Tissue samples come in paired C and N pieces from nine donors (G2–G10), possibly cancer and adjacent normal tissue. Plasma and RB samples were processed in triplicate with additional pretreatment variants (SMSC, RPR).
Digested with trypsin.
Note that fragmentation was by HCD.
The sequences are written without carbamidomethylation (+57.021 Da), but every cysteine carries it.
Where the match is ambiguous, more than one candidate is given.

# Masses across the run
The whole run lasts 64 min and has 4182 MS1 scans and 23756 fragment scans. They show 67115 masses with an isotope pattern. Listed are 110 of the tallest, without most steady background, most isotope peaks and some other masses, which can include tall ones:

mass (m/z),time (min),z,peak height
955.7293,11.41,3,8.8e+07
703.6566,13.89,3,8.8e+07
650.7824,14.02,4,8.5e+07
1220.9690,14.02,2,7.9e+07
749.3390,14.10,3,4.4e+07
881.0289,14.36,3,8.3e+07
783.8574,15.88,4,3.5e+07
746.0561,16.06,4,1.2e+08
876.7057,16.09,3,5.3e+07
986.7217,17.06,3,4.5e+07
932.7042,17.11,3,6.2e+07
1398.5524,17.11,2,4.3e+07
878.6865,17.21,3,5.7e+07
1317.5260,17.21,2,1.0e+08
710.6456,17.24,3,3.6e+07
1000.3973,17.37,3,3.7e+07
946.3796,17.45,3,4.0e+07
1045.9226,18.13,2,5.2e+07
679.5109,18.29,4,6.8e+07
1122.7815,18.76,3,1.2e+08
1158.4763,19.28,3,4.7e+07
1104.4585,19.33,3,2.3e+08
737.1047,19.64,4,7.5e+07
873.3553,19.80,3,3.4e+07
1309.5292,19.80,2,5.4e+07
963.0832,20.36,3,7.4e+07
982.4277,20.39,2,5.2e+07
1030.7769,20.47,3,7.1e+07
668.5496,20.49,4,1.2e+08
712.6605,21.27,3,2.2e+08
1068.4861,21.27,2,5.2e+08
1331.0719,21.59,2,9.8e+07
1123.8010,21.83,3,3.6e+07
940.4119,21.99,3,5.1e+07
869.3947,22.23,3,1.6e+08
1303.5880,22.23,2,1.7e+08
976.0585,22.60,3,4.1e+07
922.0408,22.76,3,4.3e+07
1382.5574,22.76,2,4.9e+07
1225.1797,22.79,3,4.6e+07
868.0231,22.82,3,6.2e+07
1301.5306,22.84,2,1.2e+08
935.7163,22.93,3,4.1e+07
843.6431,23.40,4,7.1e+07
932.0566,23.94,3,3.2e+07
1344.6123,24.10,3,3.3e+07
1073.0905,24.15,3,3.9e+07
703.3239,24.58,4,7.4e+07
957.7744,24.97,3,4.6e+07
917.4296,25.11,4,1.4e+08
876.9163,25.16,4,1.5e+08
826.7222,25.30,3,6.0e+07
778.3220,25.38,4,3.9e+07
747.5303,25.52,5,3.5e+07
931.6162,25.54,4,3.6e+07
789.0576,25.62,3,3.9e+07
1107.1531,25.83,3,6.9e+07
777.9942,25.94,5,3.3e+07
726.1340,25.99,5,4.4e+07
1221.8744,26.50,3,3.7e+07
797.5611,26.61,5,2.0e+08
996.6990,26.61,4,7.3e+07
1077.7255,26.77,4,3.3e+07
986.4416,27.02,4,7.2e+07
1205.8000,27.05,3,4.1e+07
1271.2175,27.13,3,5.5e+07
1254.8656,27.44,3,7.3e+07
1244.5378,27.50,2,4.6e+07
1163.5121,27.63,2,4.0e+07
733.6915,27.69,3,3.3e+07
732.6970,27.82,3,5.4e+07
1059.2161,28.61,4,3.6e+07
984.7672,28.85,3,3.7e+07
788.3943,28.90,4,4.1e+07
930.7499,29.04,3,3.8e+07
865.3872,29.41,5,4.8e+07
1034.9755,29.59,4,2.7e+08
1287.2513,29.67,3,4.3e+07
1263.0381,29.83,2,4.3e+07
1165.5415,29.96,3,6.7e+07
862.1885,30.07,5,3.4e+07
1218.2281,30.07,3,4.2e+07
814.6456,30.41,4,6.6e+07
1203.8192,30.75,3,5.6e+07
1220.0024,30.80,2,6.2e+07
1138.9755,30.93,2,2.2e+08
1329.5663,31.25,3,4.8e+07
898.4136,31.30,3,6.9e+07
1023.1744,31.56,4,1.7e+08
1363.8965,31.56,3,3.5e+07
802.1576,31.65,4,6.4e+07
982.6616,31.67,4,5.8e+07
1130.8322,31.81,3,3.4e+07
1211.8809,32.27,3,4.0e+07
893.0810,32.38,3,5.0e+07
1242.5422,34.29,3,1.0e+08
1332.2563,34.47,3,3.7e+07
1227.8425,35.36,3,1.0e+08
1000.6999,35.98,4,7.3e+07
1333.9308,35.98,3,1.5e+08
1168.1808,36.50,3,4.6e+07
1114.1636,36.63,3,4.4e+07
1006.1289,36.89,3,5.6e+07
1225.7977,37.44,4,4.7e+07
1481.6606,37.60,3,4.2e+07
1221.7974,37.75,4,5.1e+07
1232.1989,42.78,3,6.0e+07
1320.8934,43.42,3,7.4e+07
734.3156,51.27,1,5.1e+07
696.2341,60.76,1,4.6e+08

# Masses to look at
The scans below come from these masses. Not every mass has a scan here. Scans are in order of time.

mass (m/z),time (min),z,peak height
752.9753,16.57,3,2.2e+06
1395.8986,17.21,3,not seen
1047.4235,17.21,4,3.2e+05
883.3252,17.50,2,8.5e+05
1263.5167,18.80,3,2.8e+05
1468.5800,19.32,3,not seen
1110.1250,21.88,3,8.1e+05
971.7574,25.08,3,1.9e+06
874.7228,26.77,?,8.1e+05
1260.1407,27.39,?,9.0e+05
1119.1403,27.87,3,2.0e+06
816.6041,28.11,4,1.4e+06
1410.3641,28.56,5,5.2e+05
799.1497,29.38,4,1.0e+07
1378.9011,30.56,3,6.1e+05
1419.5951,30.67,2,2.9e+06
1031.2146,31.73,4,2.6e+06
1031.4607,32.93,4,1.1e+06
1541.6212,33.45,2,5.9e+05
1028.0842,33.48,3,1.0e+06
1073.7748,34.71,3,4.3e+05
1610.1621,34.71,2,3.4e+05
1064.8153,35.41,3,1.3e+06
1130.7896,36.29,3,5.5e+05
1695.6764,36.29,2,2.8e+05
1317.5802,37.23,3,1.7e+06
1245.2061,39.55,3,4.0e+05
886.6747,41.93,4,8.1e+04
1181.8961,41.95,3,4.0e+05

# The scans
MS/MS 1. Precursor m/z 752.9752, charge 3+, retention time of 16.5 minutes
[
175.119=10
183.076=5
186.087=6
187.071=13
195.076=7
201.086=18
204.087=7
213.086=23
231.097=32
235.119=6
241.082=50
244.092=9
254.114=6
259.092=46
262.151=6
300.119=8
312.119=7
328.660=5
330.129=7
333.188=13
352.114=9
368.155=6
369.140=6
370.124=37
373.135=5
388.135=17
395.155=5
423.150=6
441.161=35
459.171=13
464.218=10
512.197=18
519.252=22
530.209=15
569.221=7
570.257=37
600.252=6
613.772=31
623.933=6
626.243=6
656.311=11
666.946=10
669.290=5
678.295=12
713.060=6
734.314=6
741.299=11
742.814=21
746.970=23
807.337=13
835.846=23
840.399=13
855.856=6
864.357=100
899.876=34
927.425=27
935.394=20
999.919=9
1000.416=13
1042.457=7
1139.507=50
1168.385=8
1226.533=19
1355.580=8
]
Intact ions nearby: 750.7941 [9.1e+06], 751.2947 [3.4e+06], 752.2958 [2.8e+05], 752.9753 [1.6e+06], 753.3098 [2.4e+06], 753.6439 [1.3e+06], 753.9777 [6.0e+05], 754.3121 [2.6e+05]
Ions assigned: 175.119 [y1], 183.076 [internal-EA-H2O], 186.087 [internal-AGG], 187.071 [internal-GE], 201.086 [internal-EA], 213.086 [internal-PD], 231.097 [a2], 235.119 [internal-PH], 241.082 [b2-H2O], 244.092 [internal-GGE], 259.092 [b2], 262.151 [y2], 300.119 [internal-SPD], 312.119 [internal-EEA-H2O], 328.660 [y6^2], 330.129 [internal-EEA], 333.188 [y3], 370.124 [b3-H2O], 373.135 [internal-GGEE], 388.135 [b3], 441.161 [b4-H2O], 459.171 [b4], 464.218 [y9^2], 512.197 [b5-H2O], 519.252 [y5], 530.209 [b5], 569.221 [b6-H2O], 570.257 [y11^2], 613.772 [y12^2], 623.933 [y19^3], 626.243 [b7-H2O], 656.311 [y6], 666.946 [y20^3], 669.290 [y13-H2O^2], 678.295 [y13^2], 742.814 [y14^2], 746.970 [precursor-H2O^3], 807.337 [y15^2], 835.846 [y16^2], 840.399 [y8], 864.357 [y17^2], 899.876 [y18^2], 927.425 [y9], 935.394 [y19^2], 999.919 [y20^2], 1000.416 [y20^2 M+1], 1042.457 [y10], 1139.507 [y11], 1226.533 [y12], 1355.580 [y13]
Best candidate: EEEAAGGEEESPDSSPHGEASR - 99%

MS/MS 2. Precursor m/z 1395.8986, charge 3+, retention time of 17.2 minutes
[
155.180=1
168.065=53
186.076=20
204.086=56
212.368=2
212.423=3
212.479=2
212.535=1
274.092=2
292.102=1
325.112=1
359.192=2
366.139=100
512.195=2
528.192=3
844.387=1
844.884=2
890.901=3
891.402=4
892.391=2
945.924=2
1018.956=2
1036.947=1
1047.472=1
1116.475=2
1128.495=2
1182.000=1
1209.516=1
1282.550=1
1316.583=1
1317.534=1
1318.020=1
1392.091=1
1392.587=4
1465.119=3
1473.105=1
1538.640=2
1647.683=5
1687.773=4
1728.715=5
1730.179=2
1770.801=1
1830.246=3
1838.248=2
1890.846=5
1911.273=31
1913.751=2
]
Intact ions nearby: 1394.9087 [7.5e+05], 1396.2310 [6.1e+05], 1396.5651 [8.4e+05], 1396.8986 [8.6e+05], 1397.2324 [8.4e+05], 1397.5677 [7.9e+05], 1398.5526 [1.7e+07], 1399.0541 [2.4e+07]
Ions assigned: 168.065 [HexNAc-2H2O oxonium], 186.076 [HexNAc-H2O oxonium], 204.086 [HexNAc oxonium], 274.092 [NeuAc-H2O oxonium], 292.102 [NeuAc oxonium], 359.192 [y3], 366.139 [HexHexNAc oxonium], 512.195 [HexHexNAcFuc oxonium], 528.192 [Hex2HexNAc oxonium], 844.387 [Y0^2], 844.884 [Y0^2 M+1], 892.391 [y8], 945.924 [Y1^2], 1018.956 [Y1+Fuc^2], 1047.472 [Y2^2], 1116.475 [y10], 1128.495 [Y3^2], 1209.516 [Y4^2], 1316.583 [y12], 1687.773 [Y0], 1890.846 [Y1]
Best candidate: NASVSISHNSCTAPDK, glycosylated (about 2497 Da of glycan, composition uncertain), taking the precursor as the M+1 isotope peak - 90%

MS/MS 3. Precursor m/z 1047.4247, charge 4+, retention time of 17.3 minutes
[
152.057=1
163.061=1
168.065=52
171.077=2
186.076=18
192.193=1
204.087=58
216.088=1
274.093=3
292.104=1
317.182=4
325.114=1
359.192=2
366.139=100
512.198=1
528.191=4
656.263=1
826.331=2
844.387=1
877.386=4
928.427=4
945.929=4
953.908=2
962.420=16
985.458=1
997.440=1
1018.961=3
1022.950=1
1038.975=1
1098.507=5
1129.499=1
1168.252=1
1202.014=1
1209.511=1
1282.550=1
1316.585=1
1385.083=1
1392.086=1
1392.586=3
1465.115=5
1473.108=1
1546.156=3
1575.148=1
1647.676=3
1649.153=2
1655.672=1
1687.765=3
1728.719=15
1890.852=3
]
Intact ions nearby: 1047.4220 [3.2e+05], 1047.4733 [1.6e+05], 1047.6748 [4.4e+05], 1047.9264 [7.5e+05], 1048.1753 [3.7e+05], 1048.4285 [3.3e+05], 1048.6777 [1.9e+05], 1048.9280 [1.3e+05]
Ions assigned: nothing assigned
Best candidate: no peptide assigned

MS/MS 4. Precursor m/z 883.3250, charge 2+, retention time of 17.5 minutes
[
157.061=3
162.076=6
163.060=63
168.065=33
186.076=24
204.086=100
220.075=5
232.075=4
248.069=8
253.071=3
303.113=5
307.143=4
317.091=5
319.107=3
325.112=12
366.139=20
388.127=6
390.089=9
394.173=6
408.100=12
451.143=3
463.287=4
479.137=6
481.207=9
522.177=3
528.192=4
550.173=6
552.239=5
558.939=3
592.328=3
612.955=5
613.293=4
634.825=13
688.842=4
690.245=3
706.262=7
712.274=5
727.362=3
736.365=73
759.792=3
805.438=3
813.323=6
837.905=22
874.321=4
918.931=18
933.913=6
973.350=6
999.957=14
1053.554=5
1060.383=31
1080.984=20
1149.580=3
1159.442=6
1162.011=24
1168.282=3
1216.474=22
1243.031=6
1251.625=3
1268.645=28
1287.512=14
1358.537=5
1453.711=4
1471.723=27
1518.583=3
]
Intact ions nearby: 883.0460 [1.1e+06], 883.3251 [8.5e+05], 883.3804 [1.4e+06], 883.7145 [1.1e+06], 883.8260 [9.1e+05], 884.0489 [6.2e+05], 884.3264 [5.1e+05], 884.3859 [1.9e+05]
Ions assigned: 220.075 [a2], 248.069 [b2], 303.113 [internal-CAA], 307.143 [y2], 319.107 [internal-SCA], 390.089 [b3-H2O], 394.173 [y3], 408.100 [b3], 451.143 [a4], 479.137 [b4], 481.207 [y4], 522.177 [y9-NH3^2], 550.173 [b5], 552.239 [y5], 706.262 [b7], 712.274 [y6], 759.792 [y14^2], 813.323 [y7], 874.321 [precursor-H2O^2], 973.350 [y8], 1060.383 [y9], 1159.442 [y10], 1216.474 [y11], 1287.512 [y12], 1358.537 [y13], 1518.583 [y14]
Best candidate: CSCAAGVSCTCASSCK - 99%

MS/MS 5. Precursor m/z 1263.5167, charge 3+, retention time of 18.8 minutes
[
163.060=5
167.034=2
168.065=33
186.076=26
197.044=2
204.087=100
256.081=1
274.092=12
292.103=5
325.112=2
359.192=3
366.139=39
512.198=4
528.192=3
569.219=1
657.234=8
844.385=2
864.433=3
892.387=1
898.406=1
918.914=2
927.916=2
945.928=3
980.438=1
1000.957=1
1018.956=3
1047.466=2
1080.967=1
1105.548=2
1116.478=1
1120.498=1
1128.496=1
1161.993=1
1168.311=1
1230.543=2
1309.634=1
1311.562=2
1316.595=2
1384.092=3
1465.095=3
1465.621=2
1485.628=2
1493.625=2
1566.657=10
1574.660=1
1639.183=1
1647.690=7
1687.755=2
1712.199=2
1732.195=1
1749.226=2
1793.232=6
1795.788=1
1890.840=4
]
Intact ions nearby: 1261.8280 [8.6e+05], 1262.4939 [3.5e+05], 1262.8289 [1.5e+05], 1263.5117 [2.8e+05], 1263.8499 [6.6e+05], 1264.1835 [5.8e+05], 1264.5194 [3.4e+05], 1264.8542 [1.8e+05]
Ions assigned: 168.065 [HexNAc-2H2O oxonium], 186.076 [HexNAc-H2O oxonium], 204.087 [HexNAc oxonium], 274.092 [NeuAc-H2O oxonium], 292.103 [NeuAc oxonium], 359.192 [y3], 366.139 [HexHexNAc oxonium], 512.198 [HexHexNAcFuc oxonium], 528.192 [Hex2HexNAc oxonium], 657.234 [HexHexNAcNeuAc oxonium], 844.385 [Y0^2], 892.387 [y8], 945.928 [Y1^2], 980.438 [b10-NH3], 1018.956 [Y1+Fuc^2], 1047.466 [Y2^2], 1116.478 [y10], 1120.498 [Y2+Fuc^2], 1128.496 [Y3^2], 1311.562 [b13-H2O], 1316.595 [y12], 1687.755 [Y0], 1890.840 [Y1]
Best candidate: NASVSISHNSCTAPDK, carrying an N-glycan of composition HexNAc5Hex4Fuc1NeuAc1 (+2100.761 Da) at an undetermined site - 90%

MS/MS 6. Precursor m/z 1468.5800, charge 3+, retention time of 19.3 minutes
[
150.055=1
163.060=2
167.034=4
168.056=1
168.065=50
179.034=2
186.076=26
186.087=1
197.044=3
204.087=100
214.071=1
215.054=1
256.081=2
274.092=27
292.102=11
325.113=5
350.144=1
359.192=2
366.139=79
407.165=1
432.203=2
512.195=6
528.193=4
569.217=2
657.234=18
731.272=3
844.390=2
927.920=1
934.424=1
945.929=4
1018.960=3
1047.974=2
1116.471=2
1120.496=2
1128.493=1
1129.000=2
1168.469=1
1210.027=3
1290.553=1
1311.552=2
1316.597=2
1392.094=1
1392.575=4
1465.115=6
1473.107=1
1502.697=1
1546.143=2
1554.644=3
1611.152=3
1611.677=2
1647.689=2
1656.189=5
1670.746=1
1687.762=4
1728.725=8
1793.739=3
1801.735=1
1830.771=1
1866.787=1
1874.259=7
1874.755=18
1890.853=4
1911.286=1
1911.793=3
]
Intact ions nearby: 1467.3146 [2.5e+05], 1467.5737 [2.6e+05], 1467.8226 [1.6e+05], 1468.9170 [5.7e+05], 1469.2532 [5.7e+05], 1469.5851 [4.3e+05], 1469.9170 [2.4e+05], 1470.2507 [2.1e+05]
Ions assigned: 168.065 [HexNAc-2H2O oxonium], 186.076 [HexNAc-H2O oxonium], 186.087 [b2], 204.087 [HexNAc oxonium], 274.092 [NeuAc-H2O oxonium], 292.102 [NeuAc oxonium], 359.192 [y3], 366.139 [HexHexNAc oxonium], 512.195 [HexHexNAcFuc oxonium], 528.193 [Hex2HexNAc oxonium], 657.234 [HexHexNAcNeuAc oxonium], 844.390 [Y0^2], 945.929 [Y1^2], 1018.960 [Y1+Fuc^2], 1116.471 [y10], 1120.496 [Y2+Fuc^2], 1128.493 [Y3^2], 1129.000 [Y3^2 M+1], 1290.553 [Y5^2], 1311.552 [b13-H2O], 1316.597 [y12], 1502.697 [y14], 1687.762 [Y0], 1890.853 [Y1]
Best candidate: NASVSISHNSCTAPDK and an N-glycan of composition HexNAc5Hex6Fuc1NeuAc2 (+2715.963 Da), position not fixed by the fragments - 90%

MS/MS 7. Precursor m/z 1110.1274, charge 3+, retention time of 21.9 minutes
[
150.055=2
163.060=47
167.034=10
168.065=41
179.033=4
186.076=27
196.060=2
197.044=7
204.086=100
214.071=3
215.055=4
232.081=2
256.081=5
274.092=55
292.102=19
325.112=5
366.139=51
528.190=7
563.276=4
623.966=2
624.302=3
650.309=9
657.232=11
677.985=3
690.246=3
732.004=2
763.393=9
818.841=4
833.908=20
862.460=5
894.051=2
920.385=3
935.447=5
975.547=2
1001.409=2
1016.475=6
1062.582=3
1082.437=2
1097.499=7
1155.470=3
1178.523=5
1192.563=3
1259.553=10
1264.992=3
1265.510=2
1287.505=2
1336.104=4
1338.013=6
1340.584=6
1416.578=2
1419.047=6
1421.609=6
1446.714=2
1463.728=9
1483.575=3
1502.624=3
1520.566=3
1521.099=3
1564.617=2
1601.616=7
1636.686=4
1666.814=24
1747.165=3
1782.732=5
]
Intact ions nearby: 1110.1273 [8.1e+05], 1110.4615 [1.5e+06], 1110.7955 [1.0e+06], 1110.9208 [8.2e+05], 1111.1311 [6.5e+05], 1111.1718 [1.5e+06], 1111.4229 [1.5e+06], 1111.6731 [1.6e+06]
Ions assigned: 168.065 [HexNAc-2H2O oxonium], 186.076 [HexNAc-H2O oxonium], 204.086 [HexNAc oxonium], 366.139 [HexHexNAc oxonium], 528.190 [Hex2HexNAc oxonium], 563.276 [y5], 623.966 [Y2^3], 624.302 [Y2^3 M+1], 650.309 [y6], 677.985 [Y3^3], 732.004 [Y4^3], 763.393 [y7], 833.908 [Y1^2], 862.460 [y8], 935.447 [Y2^2], 975.547 [y9], 1016.475 [Y3^2], 1062.582 [y10], 1097.499 [Y4^2], 1178.523 [Y5^2], 1463.728 [Y0], 1666.814 [Y1]
Best candidate: SENASLVLSSSNQK carrying about 1865 Da of N-glycan of unsettled composition - 90%

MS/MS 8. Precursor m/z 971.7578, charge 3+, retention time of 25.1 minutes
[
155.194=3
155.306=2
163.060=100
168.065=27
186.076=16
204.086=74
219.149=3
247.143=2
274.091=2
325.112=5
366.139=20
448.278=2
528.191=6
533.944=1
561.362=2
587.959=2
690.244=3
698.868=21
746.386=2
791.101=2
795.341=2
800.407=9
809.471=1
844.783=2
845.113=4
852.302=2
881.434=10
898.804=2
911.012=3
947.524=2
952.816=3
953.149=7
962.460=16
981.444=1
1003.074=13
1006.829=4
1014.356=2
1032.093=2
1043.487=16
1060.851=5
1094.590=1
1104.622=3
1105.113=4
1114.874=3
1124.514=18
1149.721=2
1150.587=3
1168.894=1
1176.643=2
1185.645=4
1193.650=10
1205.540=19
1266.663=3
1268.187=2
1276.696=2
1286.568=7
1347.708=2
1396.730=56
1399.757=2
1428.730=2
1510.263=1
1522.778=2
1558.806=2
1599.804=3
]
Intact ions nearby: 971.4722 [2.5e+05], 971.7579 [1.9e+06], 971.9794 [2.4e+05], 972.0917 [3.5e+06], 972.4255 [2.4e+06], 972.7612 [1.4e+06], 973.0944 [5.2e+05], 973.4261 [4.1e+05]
Ions assigned: 168.065 [HexNAc-2H2O oxonium], 186.076 [HexNAc-H2O oxonium], 204.086 [HexNAc oxonium], 274.091 [NeuAc-H2O oxonium], 366.139 [HexHexNAc oxonium], 448.278 [y4], 528.191 [Hex2HexNAc oxonium], 561.362 [y5], 587.959 [Y4^3], 800.407 [Y3^2], 881.434 [Y4^2], 962.460 [Y5^2], 1599.804 [Y3]
Best candidate: DQLNITLSK with an N-glycan of about 1882 Da, composition not settled - 90%

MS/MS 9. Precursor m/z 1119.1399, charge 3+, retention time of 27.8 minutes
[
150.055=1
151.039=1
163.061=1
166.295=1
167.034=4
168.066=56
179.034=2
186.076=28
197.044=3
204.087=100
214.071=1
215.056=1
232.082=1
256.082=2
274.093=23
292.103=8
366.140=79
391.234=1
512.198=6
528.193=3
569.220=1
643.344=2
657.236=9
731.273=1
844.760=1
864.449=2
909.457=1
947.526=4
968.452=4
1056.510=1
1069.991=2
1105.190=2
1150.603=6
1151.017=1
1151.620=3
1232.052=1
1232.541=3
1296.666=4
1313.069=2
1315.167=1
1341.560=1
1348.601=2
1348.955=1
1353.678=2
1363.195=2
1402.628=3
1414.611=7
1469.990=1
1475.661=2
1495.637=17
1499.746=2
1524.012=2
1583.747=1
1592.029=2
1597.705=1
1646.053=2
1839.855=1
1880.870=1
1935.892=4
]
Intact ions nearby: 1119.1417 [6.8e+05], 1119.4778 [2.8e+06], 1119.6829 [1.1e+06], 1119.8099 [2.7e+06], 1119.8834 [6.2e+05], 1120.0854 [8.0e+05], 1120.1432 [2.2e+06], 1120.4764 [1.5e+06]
Ions assigned: nothing assigned
Best candidate: no peptide assigned

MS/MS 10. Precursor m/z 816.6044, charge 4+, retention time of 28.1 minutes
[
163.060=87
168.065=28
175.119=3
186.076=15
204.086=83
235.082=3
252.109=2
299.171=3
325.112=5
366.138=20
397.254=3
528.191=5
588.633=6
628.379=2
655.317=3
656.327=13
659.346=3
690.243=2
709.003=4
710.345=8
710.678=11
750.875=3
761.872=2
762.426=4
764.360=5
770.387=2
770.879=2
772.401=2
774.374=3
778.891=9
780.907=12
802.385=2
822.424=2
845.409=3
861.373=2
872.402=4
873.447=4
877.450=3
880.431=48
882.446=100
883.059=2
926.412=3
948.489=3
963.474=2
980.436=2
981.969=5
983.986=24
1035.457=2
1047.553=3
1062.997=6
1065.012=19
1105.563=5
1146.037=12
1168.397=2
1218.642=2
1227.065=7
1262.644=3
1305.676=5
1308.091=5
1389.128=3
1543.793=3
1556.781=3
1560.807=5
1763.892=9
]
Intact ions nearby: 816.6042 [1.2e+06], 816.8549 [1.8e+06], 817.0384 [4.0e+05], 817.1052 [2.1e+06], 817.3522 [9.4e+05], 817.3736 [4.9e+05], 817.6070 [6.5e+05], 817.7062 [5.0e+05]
Ions assigned: 168.065 [HexNAc-2H2O oxonium], 186.076 [HexNAc-H2O oxonium], 204.086 [HexNAc oxonium], 299.171 [b3], 366.138 [HexHexNAc oxonium], 397.254 [y3], 528.191 [Hex2HexNAc oxonium], 588.633 [Y1^3], 656.327 [Y2^3], 710.345 [Y3^3], 710.678 [Y3^3 M+1], 762.426 [y6], 764.360 [Y4^3], 780.907 [Y0^2], 877.450 [y7], 882.446 [Y1^2], 948.489 [y8], 983.986 [Y2^2], 1047.553 [y9], 1065.012 [Y3^2], 1146.037 [Y4^2], 1227.065 [Y5^2], 1262.644 [y11], 1560.807 [Y0], 1763.892 [Y1]
Best candidate: AN(+1702.58)LSQVADHLDHIK - 90%

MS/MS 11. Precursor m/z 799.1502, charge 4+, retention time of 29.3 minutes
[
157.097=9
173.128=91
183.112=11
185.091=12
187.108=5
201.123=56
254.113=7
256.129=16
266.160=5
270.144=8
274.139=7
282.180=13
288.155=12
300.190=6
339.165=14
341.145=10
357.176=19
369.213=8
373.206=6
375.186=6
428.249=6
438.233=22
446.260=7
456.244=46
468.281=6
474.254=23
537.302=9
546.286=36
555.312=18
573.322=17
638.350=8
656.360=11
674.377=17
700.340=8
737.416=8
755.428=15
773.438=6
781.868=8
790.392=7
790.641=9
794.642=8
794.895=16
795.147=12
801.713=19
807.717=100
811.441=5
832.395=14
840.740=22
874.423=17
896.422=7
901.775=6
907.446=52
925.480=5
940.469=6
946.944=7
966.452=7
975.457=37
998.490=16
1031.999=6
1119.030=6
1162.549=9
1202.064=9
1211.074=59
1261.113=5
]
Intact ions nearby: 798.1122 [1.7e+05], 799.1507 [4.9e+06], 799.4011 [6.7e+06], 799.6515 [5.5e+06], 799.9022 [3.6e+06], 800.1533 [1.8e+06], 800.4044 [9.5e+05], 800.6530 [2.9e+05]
Ions assigned: nothing assigned
Best candidate: none found

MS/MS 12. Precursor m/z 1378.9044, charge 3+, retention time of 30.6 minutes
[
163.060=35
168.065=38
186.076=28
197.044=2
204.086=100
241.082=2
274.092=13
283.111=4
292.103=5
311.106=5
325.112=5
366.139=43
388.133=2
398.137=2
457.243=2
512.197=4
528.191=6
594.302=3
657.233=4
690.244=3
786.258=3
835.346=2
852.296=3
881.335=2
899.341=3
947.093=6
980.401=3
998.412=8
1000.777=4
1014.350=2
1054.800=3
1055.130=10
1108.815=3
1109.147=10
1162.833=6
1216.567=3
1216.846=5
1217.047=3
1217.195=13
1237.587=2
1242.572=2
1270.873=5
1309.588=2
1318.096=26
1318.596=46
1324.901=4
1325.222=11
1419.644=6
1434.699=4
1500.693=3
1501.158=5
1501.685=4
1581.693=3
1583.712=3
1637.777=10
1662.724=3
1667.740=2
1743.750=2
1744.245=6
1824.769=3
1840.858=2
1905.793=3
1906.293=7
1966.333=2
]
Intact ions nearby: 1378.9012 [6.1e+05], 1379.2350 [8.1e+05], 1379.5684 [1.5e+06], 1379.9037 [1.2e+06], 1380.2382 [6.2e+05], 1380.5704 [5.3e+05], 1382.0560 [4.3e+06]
Ions assigned: 168.065 [HexNAc-2H2O oxonium], 186.076 [HexNAc-H2O oxonium], 204.086 [HexNAc oxonium], 283.111 [a2], 311.106 [b2], 366.139 [HexHexNAc oxonium], 398.137 [b3], 457.243 [y3], 528.191 [Hex2HexNAc oxonium], 594.302 [y4], 786.258 [b7], 835.346 [b8-CH4SO], 881.335 [b8-H2O], 899.341 [b8], 980.401 [b9-H2O], 998.412 [b9], 1000.777 [Y3^3], 1054.800 [Y4^3], 1055.130 [Y4^3 M+1], 1108.815 [Y5^3], 1109.147 [Y5^3 M+1], 1318.096 [Y1^2], 1318.596 [Y1^2 M+1], 1419.644 [Y2^2], 1434.699 [y12], 1581.693 [Y4^2], 1662.724 [Y5^2]
Best candidate: M(+15.99)YSEGSDIVPQSNETALHYFK, glycosylated (about 1703 Da of glycan, composition uncertain) - 90%

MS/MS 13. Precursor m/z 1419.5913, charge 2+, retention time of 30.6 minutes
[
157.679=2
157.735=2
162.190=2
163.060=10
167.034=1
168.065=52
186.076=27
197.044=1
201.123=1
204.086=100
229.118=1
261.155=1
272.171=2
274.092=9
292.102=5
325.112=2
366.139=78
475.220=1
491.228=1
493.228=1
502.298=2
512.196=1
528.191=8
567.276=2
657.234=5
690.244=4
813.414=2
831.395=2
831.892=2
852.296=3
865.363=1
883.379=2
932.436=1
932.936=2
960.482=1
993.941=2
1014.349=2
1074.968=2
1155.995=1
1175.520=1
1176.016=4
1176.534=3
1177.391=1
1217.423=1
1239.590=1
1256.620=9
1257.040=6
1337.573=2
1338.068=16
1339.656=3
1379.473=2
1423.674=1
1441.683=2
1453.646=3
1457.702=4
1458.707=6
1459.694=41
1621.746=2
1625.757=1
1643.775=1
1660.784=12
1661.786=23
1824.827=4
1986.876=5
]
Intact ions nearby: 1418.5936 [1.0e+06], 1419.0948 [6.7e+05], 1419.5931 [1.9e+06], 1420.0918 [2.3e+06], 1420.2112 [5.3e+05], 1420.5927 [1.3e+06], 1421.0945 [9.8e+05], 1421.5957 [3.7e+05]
Ions assigned: 168.065 [HexNAc-2H2O oxonium], 186.076 [HexNAc-H2O oxonium], 201.123 [a2], 204.086 [HexNAc oxonium], 229.118 [b2], 261.155 [y2], 366.139 [HexHexNAc oxonium], 475.220 [b4-H2O], 493.228 [b4], 502.298 [y5], 528.191 [Hex2HexNAc oxonium], 831.892 [Y2^2], 865.363 [b8-H2O], 883.379 [b8], 993.941 [Y4^2], 1074.968 [Y5^2], 1256.620 [Y0], 1459.694 [Y1], 1824.827 [Y3], 1986.876 [Y4]
Best candidate: DIYTFDGALNK, glycosylated (about 1582 Da of glycan, composition uncertain) - 90%

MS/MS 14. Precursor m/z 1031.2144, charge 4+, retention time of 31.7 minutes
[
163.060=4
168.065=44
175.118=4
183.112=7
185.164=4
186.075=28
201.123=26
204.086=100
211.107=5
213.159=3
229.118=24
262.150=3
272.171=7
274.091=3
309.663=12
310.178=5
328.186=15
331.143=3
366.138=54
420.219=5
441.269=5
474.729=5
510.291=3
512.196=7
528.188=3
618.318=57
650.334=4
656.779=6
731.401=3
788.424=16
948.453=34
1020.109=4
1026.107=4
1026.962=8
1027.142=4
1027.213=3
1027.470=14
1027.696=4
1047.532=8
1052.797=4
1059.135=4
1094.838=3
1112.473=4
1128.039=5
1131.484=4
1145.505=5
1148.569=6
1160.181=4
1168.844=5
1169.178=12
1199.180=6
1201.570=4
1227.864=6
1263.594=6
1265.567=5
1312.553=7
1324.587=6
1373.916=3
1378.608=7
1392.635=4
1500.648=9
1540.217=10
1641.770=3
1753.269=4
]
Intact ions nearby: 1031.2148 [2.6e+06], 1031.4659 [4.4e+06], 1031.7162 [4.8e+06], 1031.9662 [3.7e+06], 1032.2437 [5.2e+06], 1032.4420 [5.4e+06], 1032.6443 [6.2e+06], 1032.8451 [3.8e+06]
Ions assigned: 175.118 [y1], 201.123 [a2], 211.107 [b2-H2O], 229.118 [b2], 262.150 [y2], 309.663 [y6^2], 310.178 [b3-H2O], 328.186 [b3], 331.143 [internal-CGL], 420.219 [y4], 441.269 [b4], 474.729 [y9^2], 510.291 [b5-H2O], 618.318 [y6], 731.401 [y7], 788.424 [y8], 948.453 [y9], 1026.962 [precursor-NH3^4], 1027.213 [precursor-NH3^4 M+1], 1027.470 [precursor-NH3^4 M+2], 1145.505 [y31^3], 1148.569 [y11], 1168.844 [b31^3], 1169.178 [b31^3 M+1], 1227.864 [y33^3], 1263.594 [y12]
Best candidate: EVVLSCPNGGSLTHTYTHIESCQCQDTVCGLPTGTSR - 90%

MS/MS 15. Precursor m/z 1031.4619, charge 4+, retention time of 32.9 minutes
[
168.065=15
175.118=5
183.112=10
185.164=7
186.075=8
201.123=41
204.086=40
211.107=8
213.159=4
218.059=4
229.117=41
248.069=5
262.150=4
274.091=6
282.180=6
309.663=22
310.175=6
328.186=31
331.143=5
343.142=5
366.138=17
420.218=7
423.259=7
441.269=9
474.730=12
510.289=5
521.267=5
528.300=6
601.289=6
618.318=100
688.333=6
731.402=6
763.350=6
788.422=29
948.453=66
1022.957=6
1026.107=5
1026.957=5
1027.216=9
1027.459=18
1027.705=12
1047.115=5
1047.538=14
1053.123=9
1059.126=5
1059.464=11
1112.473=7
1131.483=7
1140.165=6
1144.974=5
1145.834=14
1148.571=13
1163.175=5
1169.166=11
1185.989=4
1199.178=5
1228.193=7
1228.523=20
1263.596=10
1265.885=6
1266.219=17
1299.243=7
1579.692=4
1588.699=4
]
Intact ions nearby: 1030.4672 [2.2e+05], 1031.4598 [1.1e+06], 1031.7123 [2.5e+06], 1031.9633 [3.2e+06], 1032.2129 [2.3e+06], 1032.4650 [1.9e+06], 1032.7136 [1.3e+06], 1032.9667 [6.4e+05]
Against scan 14, the neutral mass is about 0.99 Da heavier. Shared peaks include that scan's y6, y6^2, y7, y8, y9, y9^2, y11 and y12. Moved by the same mass, divided by the ion's charge: scan 14's b31^3 to 1169.166, y31^3 to 1145.834, y33^3 to 1228.193.
Ions assigned: 175.118 [y1], 185.164 [internal-VL-CO], 201.123 [a2], 211.107 [b2-H2O], 213.159 [internal-VL], 218.059 [internal-CG], 229.117 [b2], 248.069 [internal-SC], 262.150 [y2], 309.663 [y6^2], 310.175 [b3-H2O], 328.186 [b3], 331.143 [internal-CGL], 420.218 [y4], 423.259 [b4-H2O], 441.269 [b4], 474.730 [y9^2], 510.289 [b5-H2O], 521.267 [y5], 528.300 [b5], 601.289 [y6-NH3], 618.318 [y6], 688.333 [b6], 731.402 [y7], 788.422 [y8], 948.453 [y9], 1026.107 [b27^3], 1026.957 [precursor-H2O^4], 1027.216 [precursor-H2O^4 M+1], 1027.459 [precursor-H2O^4 M+2], 1027.705 [precursor-H2O^4 M+3], 1059.126 [b28^3], 1059.464 [b28^3 M+1], 1112.473 [b29^3], 1131.483 [b30^3], 1144.974 [y20-NH3^2], 1145.834 [y31^3], 1148.571 [y11], 1169.166 [b31^3], 1199.178 [y32^3], 1228.193 [y33^3], 1228.523 [y33^3 M+1], 1263.596 [y12], 1265.885 [y34^3], 1266.219 [y34^3 M+1]
Best candidate: EVVLSCPN(+0.98)GGSLTHTYTHIESCQCQDTVCGLPTGTSR - 85%

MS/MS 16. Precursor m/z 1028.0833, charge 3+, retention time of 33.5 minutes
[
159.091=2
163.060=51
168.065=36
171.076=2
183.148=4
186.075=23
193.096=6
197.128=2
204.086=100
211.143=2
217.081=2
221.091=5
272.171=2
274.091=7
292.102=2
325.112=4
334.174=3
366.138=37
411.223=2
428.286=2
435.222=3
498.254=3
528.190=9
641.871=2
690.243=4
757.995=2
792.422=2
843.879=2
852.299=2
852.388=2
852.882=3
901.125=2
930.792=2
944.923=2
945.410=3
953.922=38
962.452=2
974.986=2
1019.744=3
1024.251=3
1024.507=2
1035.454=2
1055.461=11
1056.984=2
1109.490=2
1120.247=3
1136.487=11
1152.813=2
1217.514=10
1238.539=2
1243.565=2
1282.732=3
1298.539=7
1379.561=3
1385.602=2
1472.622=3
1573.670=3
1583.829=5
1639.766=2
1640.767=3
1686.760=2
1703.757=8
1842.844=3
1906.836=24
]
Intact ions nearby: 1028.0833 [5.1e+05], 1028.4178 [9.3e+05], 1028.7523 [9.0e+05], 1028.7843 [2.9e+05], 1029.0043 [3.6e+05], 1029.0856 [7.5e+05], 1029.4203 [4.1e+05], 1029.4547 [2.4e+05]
Ions assigned: 168.065 [HexNAc-2H2O oxonium], 186.075 [HexNAc-H2O oxonium], 193.096 [a2], 204.086 [HexNAc oxonium], 221.091 [b2], 334.174 [b3], 366.138 [HexHexNAc oxonium], 411.223 [y3], 435.222 [b4], 498.254 [y4], 528.190 [Hex2HexNAc oxonium], 757.995 [Y3^3], 852.388 [Y0^2], 852.882 [Y0^2 M+1], 953.922 [Y1^2], 1055.461 [Y2^2], 1136.487 [Y3^2], 1217.514 [Y4^2], 1298.539 [Y5^2], 1703.757 [Y0], 1906.836 [Y1]
Best candidate: GYLTSFEM(+15.99)FNSTYK with an N-glycan of about 1378 Da, composition not settled - 90%

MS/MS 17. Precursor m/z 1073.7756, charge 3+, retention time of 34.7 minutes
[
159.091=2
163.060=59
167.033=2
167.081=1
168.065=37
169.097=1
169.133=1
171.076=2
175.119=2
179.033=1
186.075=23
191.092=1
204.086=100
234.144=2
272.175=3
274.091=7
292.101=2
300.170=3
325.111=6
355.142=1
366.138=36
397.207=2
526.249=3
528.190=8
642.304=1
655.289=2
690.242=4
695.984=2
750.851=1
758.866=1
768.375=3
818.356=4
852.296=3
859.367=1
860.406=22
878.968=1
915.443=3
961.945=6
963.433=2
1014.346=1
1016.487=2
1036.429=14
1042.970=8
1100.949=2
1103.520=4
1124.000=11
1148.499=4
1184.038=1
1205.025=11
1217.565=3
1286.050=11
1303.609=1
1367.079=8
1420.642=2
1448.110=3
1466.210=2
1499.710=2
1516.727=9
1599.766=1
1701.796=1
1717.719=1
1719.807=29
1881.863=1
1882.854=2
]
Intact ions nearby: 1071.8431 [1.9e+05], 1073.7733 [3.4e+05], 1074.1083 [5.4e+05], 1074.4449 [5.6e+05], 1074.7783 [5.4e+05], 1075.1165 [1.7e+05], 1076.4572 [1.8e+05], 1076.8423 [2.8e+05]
Ions assigned: 159.091 [W immonium], 168.065 [HexNAc-2H2O oxonium], 186.075 [HexNAc-H2O oxonium], 204.086 [HexNAc oxonium], 234.144 [y2], 272.175 [a2], 300.170 [b2], 366.138 [HexHexNAc oxonium], 397.207 [y3], 526.249 [y4], 528.190 [Hex2HexNAc oxonium], 655.289 [y5], 758.866 [Y0^2], 768.375 [y6], 860.406 [Y1^2], 915.443 [y7], 961.945 [Y2^2], 1016.487 [y8], 1042.970 [Y3^2], 1103.520 [y9], 1124.000 [Y4^2], 1205.025 [Y5^2], 1217.565 [y10], 1516.727 [Y0], 1719.807 [Y1]
Best candidate: LWNSTFLEEYSK, glycosylated (about 1703 Da of glycan, composition uncertain) - 90%

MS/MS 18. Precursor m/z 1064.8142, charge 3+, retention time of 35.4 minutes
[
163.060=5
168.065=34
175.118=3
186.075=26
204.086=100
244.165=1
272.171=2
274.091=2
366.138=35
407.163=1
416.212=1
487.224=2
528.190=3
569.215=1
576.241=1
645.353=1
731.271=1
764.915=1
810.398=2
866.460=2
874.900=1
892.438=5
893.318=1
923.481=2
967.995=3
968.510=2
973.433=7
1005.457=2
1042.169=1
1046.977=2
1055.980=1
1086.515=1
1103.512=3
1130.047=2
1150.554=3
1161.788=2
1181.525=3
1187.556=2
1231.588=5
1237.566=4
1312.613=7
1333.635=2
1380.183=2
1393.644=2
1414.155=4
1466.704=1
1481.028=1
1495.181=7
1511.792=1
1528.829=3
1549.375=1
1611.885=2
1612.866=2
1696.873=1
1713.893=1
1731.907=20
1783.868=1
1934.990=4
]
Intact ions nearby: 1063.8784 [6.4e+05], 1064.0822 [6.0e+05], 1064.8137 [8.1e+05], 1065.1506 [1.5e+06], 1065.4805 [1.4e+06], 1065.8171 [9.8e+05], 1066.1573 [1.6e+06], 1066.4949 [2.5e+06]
Ions assigned: nothing assigned
Best candidate: not identified

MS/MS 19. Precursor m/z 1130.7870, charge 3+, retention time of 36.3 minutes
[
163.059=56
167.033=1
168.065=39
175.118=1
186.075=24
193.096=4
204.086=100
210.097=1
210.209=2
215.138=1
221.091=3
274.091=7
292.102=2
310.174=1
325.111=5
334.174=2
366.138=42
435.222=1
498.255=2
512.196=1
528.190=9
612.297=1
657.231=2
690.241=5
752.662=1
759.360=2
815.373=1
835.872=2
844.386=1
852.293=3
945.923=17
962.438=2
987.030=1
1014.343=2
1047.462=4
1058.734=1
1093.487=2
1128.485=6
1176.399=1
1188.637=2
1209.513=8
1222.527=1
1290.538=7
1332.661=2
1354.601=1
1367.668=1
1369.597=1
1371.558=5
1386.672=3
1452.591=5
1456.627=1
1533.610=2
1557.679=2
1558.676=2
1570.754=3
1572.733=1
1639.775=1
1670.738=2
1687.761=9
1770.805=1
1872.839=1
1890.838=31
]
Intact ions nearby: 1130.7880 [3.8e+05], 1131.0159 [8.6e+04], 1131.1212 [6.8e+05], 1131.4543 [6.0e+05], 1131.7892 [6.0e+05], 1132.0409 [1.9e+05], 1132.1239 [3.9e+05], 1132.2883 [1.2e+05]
Ions assigned: 168.065 [HexNAc-2H2O oxonium], 186.075 [HexNAc-H2O oxonium], 193.096 [a2], 204.086 [HexNAc oxonium], 215.138 [internal-LT], 221.091 [b2], 310.174 [y2], 334.174 [b3], 366.138 [HexHexNAc oxonium], 435.222 [b4], 498.255 [y4], 528.190 [Hex2HexNAc oxonium], 612.297 [y5], 752.662 [Y3^3], 759.360 [y6], 844.386 [Y0^2], 945.923 [Y1^2], 1047.462 [Y2^2], 1128.485 [Y3^2], 1209.513 [Y4^2], 1290.538 [Y5^2], 1354.601 [y11], 1687.761 [Y0], 1890.838 [Y1]
Best candidate: GYLTSFEMFNSTYK plus an N-glycan near 1703 Da; its composition is open - 90%

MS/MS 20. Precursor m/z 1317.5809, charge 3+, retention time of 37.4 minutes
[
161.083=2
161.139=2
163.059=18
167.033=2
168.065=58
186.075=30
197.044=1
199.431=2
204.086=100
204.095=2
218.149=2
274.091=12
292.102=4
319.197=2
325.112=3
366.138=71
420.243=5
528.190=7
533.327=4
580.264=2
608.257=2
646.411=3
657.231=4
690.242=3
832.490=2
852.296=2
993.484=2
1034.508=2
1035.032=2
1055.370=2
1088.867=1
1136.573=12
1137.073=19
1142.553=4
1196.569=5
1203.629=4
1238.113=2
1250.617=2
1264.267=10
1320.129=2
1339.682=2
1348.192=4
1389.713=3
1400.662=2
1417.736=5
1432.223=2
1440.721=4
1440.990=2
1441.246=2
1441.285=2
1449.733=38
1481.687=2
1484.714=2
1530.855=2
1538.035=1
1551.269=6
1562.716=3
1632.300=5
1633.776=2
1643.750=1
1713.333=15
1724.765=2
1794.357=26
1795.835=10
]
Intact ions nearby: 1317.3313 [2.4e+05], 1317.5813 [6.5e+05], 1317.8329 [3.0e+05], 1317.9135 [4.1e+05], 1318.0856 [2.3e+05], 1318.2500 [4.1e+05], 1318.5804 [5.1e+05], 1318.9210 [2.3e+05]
Ions assigned: nothing assigned
Best candidate: no peptide assigned

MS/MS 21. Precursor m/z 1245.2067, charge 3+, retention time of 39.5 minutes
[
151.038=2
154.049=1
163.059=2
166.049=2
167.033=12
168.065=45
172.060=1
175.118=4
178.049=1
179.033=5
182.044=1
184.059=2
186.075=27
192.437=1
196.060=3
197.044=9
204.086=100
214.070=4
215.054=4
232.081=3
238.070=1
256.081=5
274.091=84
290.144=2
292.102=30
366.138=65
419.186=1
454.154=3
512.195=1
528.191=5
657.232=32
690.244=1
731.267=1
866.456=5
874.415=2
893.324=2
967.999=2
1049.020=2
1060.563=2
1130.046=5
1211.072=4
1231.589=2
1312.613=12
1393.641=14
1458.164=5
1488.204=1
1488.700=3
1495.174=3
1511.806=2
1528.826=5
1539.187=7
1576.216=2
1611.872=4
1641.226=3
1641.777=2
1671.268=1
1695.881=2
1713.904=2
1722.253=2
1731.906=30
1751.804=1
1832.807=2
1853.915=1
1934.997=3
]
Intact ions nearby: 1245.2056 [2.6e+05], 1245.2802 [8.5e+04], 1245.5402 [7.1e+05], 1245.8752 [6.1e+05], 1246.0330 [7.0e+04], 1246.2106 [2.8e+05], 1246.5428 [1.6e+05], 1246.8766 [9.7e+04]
Ions assigned: 168.065 [HexNAc-2H2O oxonium], 175.118 [y1], 186.075 [HexNAc-H2O oxonium], 204.086 [HexNAc oxonium], 274.091 [NeuAc-H2O oxonium], 290.144 [y2], 292.102 [NeuAc oxonium], 366.138 [HexHexNAc oxonium], 419.186 [y3], 528.191 [Hex2HexNAc oxonium], 657.232 [HexHexNAcNeuAc oxonium], 866.456 [Y1^2], 967.999 [Y2^2], 1049.020 [Y3^2], 1060.563 [y9], 1130.046 [Y4^2], 1211.072 [Y5^2], 1528.826 [Y0], 1731.906 [Y1], 1934.997 [Y2]
Best candidate: LGALNSSLQLLEDR with an N-glycan of about 2205 Da, composition not settled - 90%

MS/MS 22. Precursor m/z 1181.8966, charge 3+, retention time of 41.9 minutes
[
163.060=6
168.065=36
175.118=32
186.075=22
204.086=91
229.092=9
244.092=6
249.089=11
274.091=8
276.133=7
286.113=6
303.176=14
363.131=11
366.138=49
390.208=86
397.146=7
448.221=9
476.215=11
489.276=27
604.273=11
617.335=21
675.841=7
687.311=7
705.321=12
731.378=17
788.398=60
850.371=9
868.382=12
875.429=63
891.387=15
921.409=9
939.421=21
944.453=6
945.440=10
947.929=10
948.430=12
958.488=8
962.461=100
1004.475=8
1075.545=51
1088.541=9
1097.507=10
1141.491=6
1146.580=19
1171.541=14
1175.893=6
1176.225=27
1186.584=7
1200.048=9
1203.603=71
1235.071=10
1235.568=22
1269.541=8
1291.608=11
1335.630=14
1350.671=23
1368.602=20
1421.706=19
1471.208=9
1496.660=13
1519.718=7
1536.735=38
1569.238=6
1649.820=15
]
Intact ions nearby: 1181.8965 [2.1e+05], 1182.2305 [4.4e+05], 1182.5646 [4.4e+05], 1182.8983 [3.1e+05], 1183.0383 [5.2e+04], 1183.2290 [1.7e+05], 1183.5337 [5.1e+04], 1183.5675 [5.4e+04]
Ions assigned: 175.118 [y1], 229.092 [internal-NN], 244.092 [internal-DQ], 249.089 [b2], 276.133 [internal-AFG], 286.113 [internal-NNG], 303.176 [y2], 363.131 [b4], 390.208 [y3], 448.221 [a5], 476.215 [b5], 489.276 [y4], 604.273 [b6], 617.335 [y6], 675.841 [y14^2], 687.311 [b7-H2O], 705.321 [b7], 731.378 [y7], 788.398 [y8], 850.371 [b8-H2O], 868.382 [b8], 875.429 [y9], 921.409 [b9-H2O], 939.421 [b9], 944.453 [y10-H2O], 945.440 [y10-NH3], 958.488 [y20-H2O^2], 962.461 [y10], 1075.545 [y11], 1088.541 [y22^2], 1146.580 [y12], 1175.893 [precursor-H2O^3], 1176.225 [precursor-NH3^3], 1186.584 [y13-NH3], 1203.603 [y13], 1269.541 [b12], 1350.671 [y14], 1368.602 [b13], 1421.706 [y15], 1496.660 [b14], 1519.718 [y16-NH3], 1536.735 [y16], 1649.820 [y17]
Best candidate: M(+15.99)TGGLQTYASDQVQNNGLIDAFGALSSGNGAVSQR - 99%

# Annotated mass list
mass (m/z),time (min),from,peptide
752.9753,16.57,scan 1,EEEAAGGEEESPDSSPHGEASR
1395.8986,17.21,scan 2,"NASVSISHNSCTAPDK, glycosylated (about 2497 Da of glycan, composition uncertain), taking the precursor as the M+1 isotope peak"
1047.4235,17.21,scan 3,not assigned
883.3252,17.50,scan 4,CSCAAGVSCTCASSCK
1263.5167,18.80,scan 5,"NASVSISHNSCTAPDK and an N-glycan of composition HexNAc5Hex4Fuc1NeuAc1 (+2100.761 Da), position not fixed by the fragments"
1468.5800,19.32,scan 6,"NASVSISHNSCTAPDK and an N-glycan of composition HexNAc5Hex6Fuc1NeuAc2 (+2715.963 Da), position not fixed by the fragments"
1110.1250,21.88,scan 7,"SENASLVLSSSNQK with an N-glycan of about 1865 Da, composition not settled"
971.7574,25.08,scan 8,DQLNITLSK carrying about 1882 Da of N-glycan of unsettled composition
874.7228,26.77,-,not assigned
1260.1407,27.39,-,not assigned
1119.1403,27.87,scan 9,not assigned
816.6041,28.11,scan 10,AN(+1702.58)LSQVADHLDHIK
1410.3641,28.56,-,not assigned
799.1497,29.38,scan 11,not assigned
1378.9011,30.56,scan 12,"M(+15.99)YSEGSDIVPQSNETALHYFK with an N-glycan of about 1703 Da, composition not settled"
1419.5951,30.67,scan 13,"DIYTFDGALNK with an N-glycan of about 1582 Da, composition not settled"
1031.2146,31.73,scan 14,EVVLSCPNGGSLTHTYTHIESCQCQDTVCGLPTGTSR
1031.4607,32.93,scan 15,EVVLSCPN(+0.98)GGSLTHTYTHIESCQCQDTVCGLPTGTSR
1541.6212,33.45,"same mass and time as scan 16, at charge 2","GYLTSFEM(+15.99)FNSTYK, glycosylated (about 1378 Da of glycan, composition uncertain)"
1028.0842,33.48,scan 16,GYLTSFEM(+15.99)FNSTYK carrying about 1378 Da of N-glycan of unsettled composition
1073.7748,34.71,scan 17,"LWNSTFLEEYSK, glycosylated (about 1703 Da of glycan, composition uncertain)"
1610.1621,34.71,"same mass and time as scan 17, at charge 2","LWNSTFLEEYSK, glycosylated (about 1703 Da of glycan, composition uncertain)"
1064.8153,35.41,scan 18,not assigned
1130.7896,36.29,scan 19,GYLTSFEMFNSTYK plus an N-glycan near 1703 Da; its composition is open
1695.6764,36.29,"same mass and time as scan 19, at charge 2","GYLTSFEMFNSTYK, glycosylated (about 1703 Da of glycan, composition uncertain)"
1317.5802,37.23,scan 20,not assigned
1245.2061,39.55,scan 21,LGALNSSLQLLEDR plus an N-glycan near 2205 Da; its composition is open
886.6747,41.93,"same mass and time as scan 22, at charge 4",M(+15.99)TGGLQTYASDQVQNNGLIDAFGALSSGNGAVSQR
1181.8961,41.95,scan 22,M(+15.99)TGGLQTYASDQVQNNGLIDAFGALSSGNGAVSQR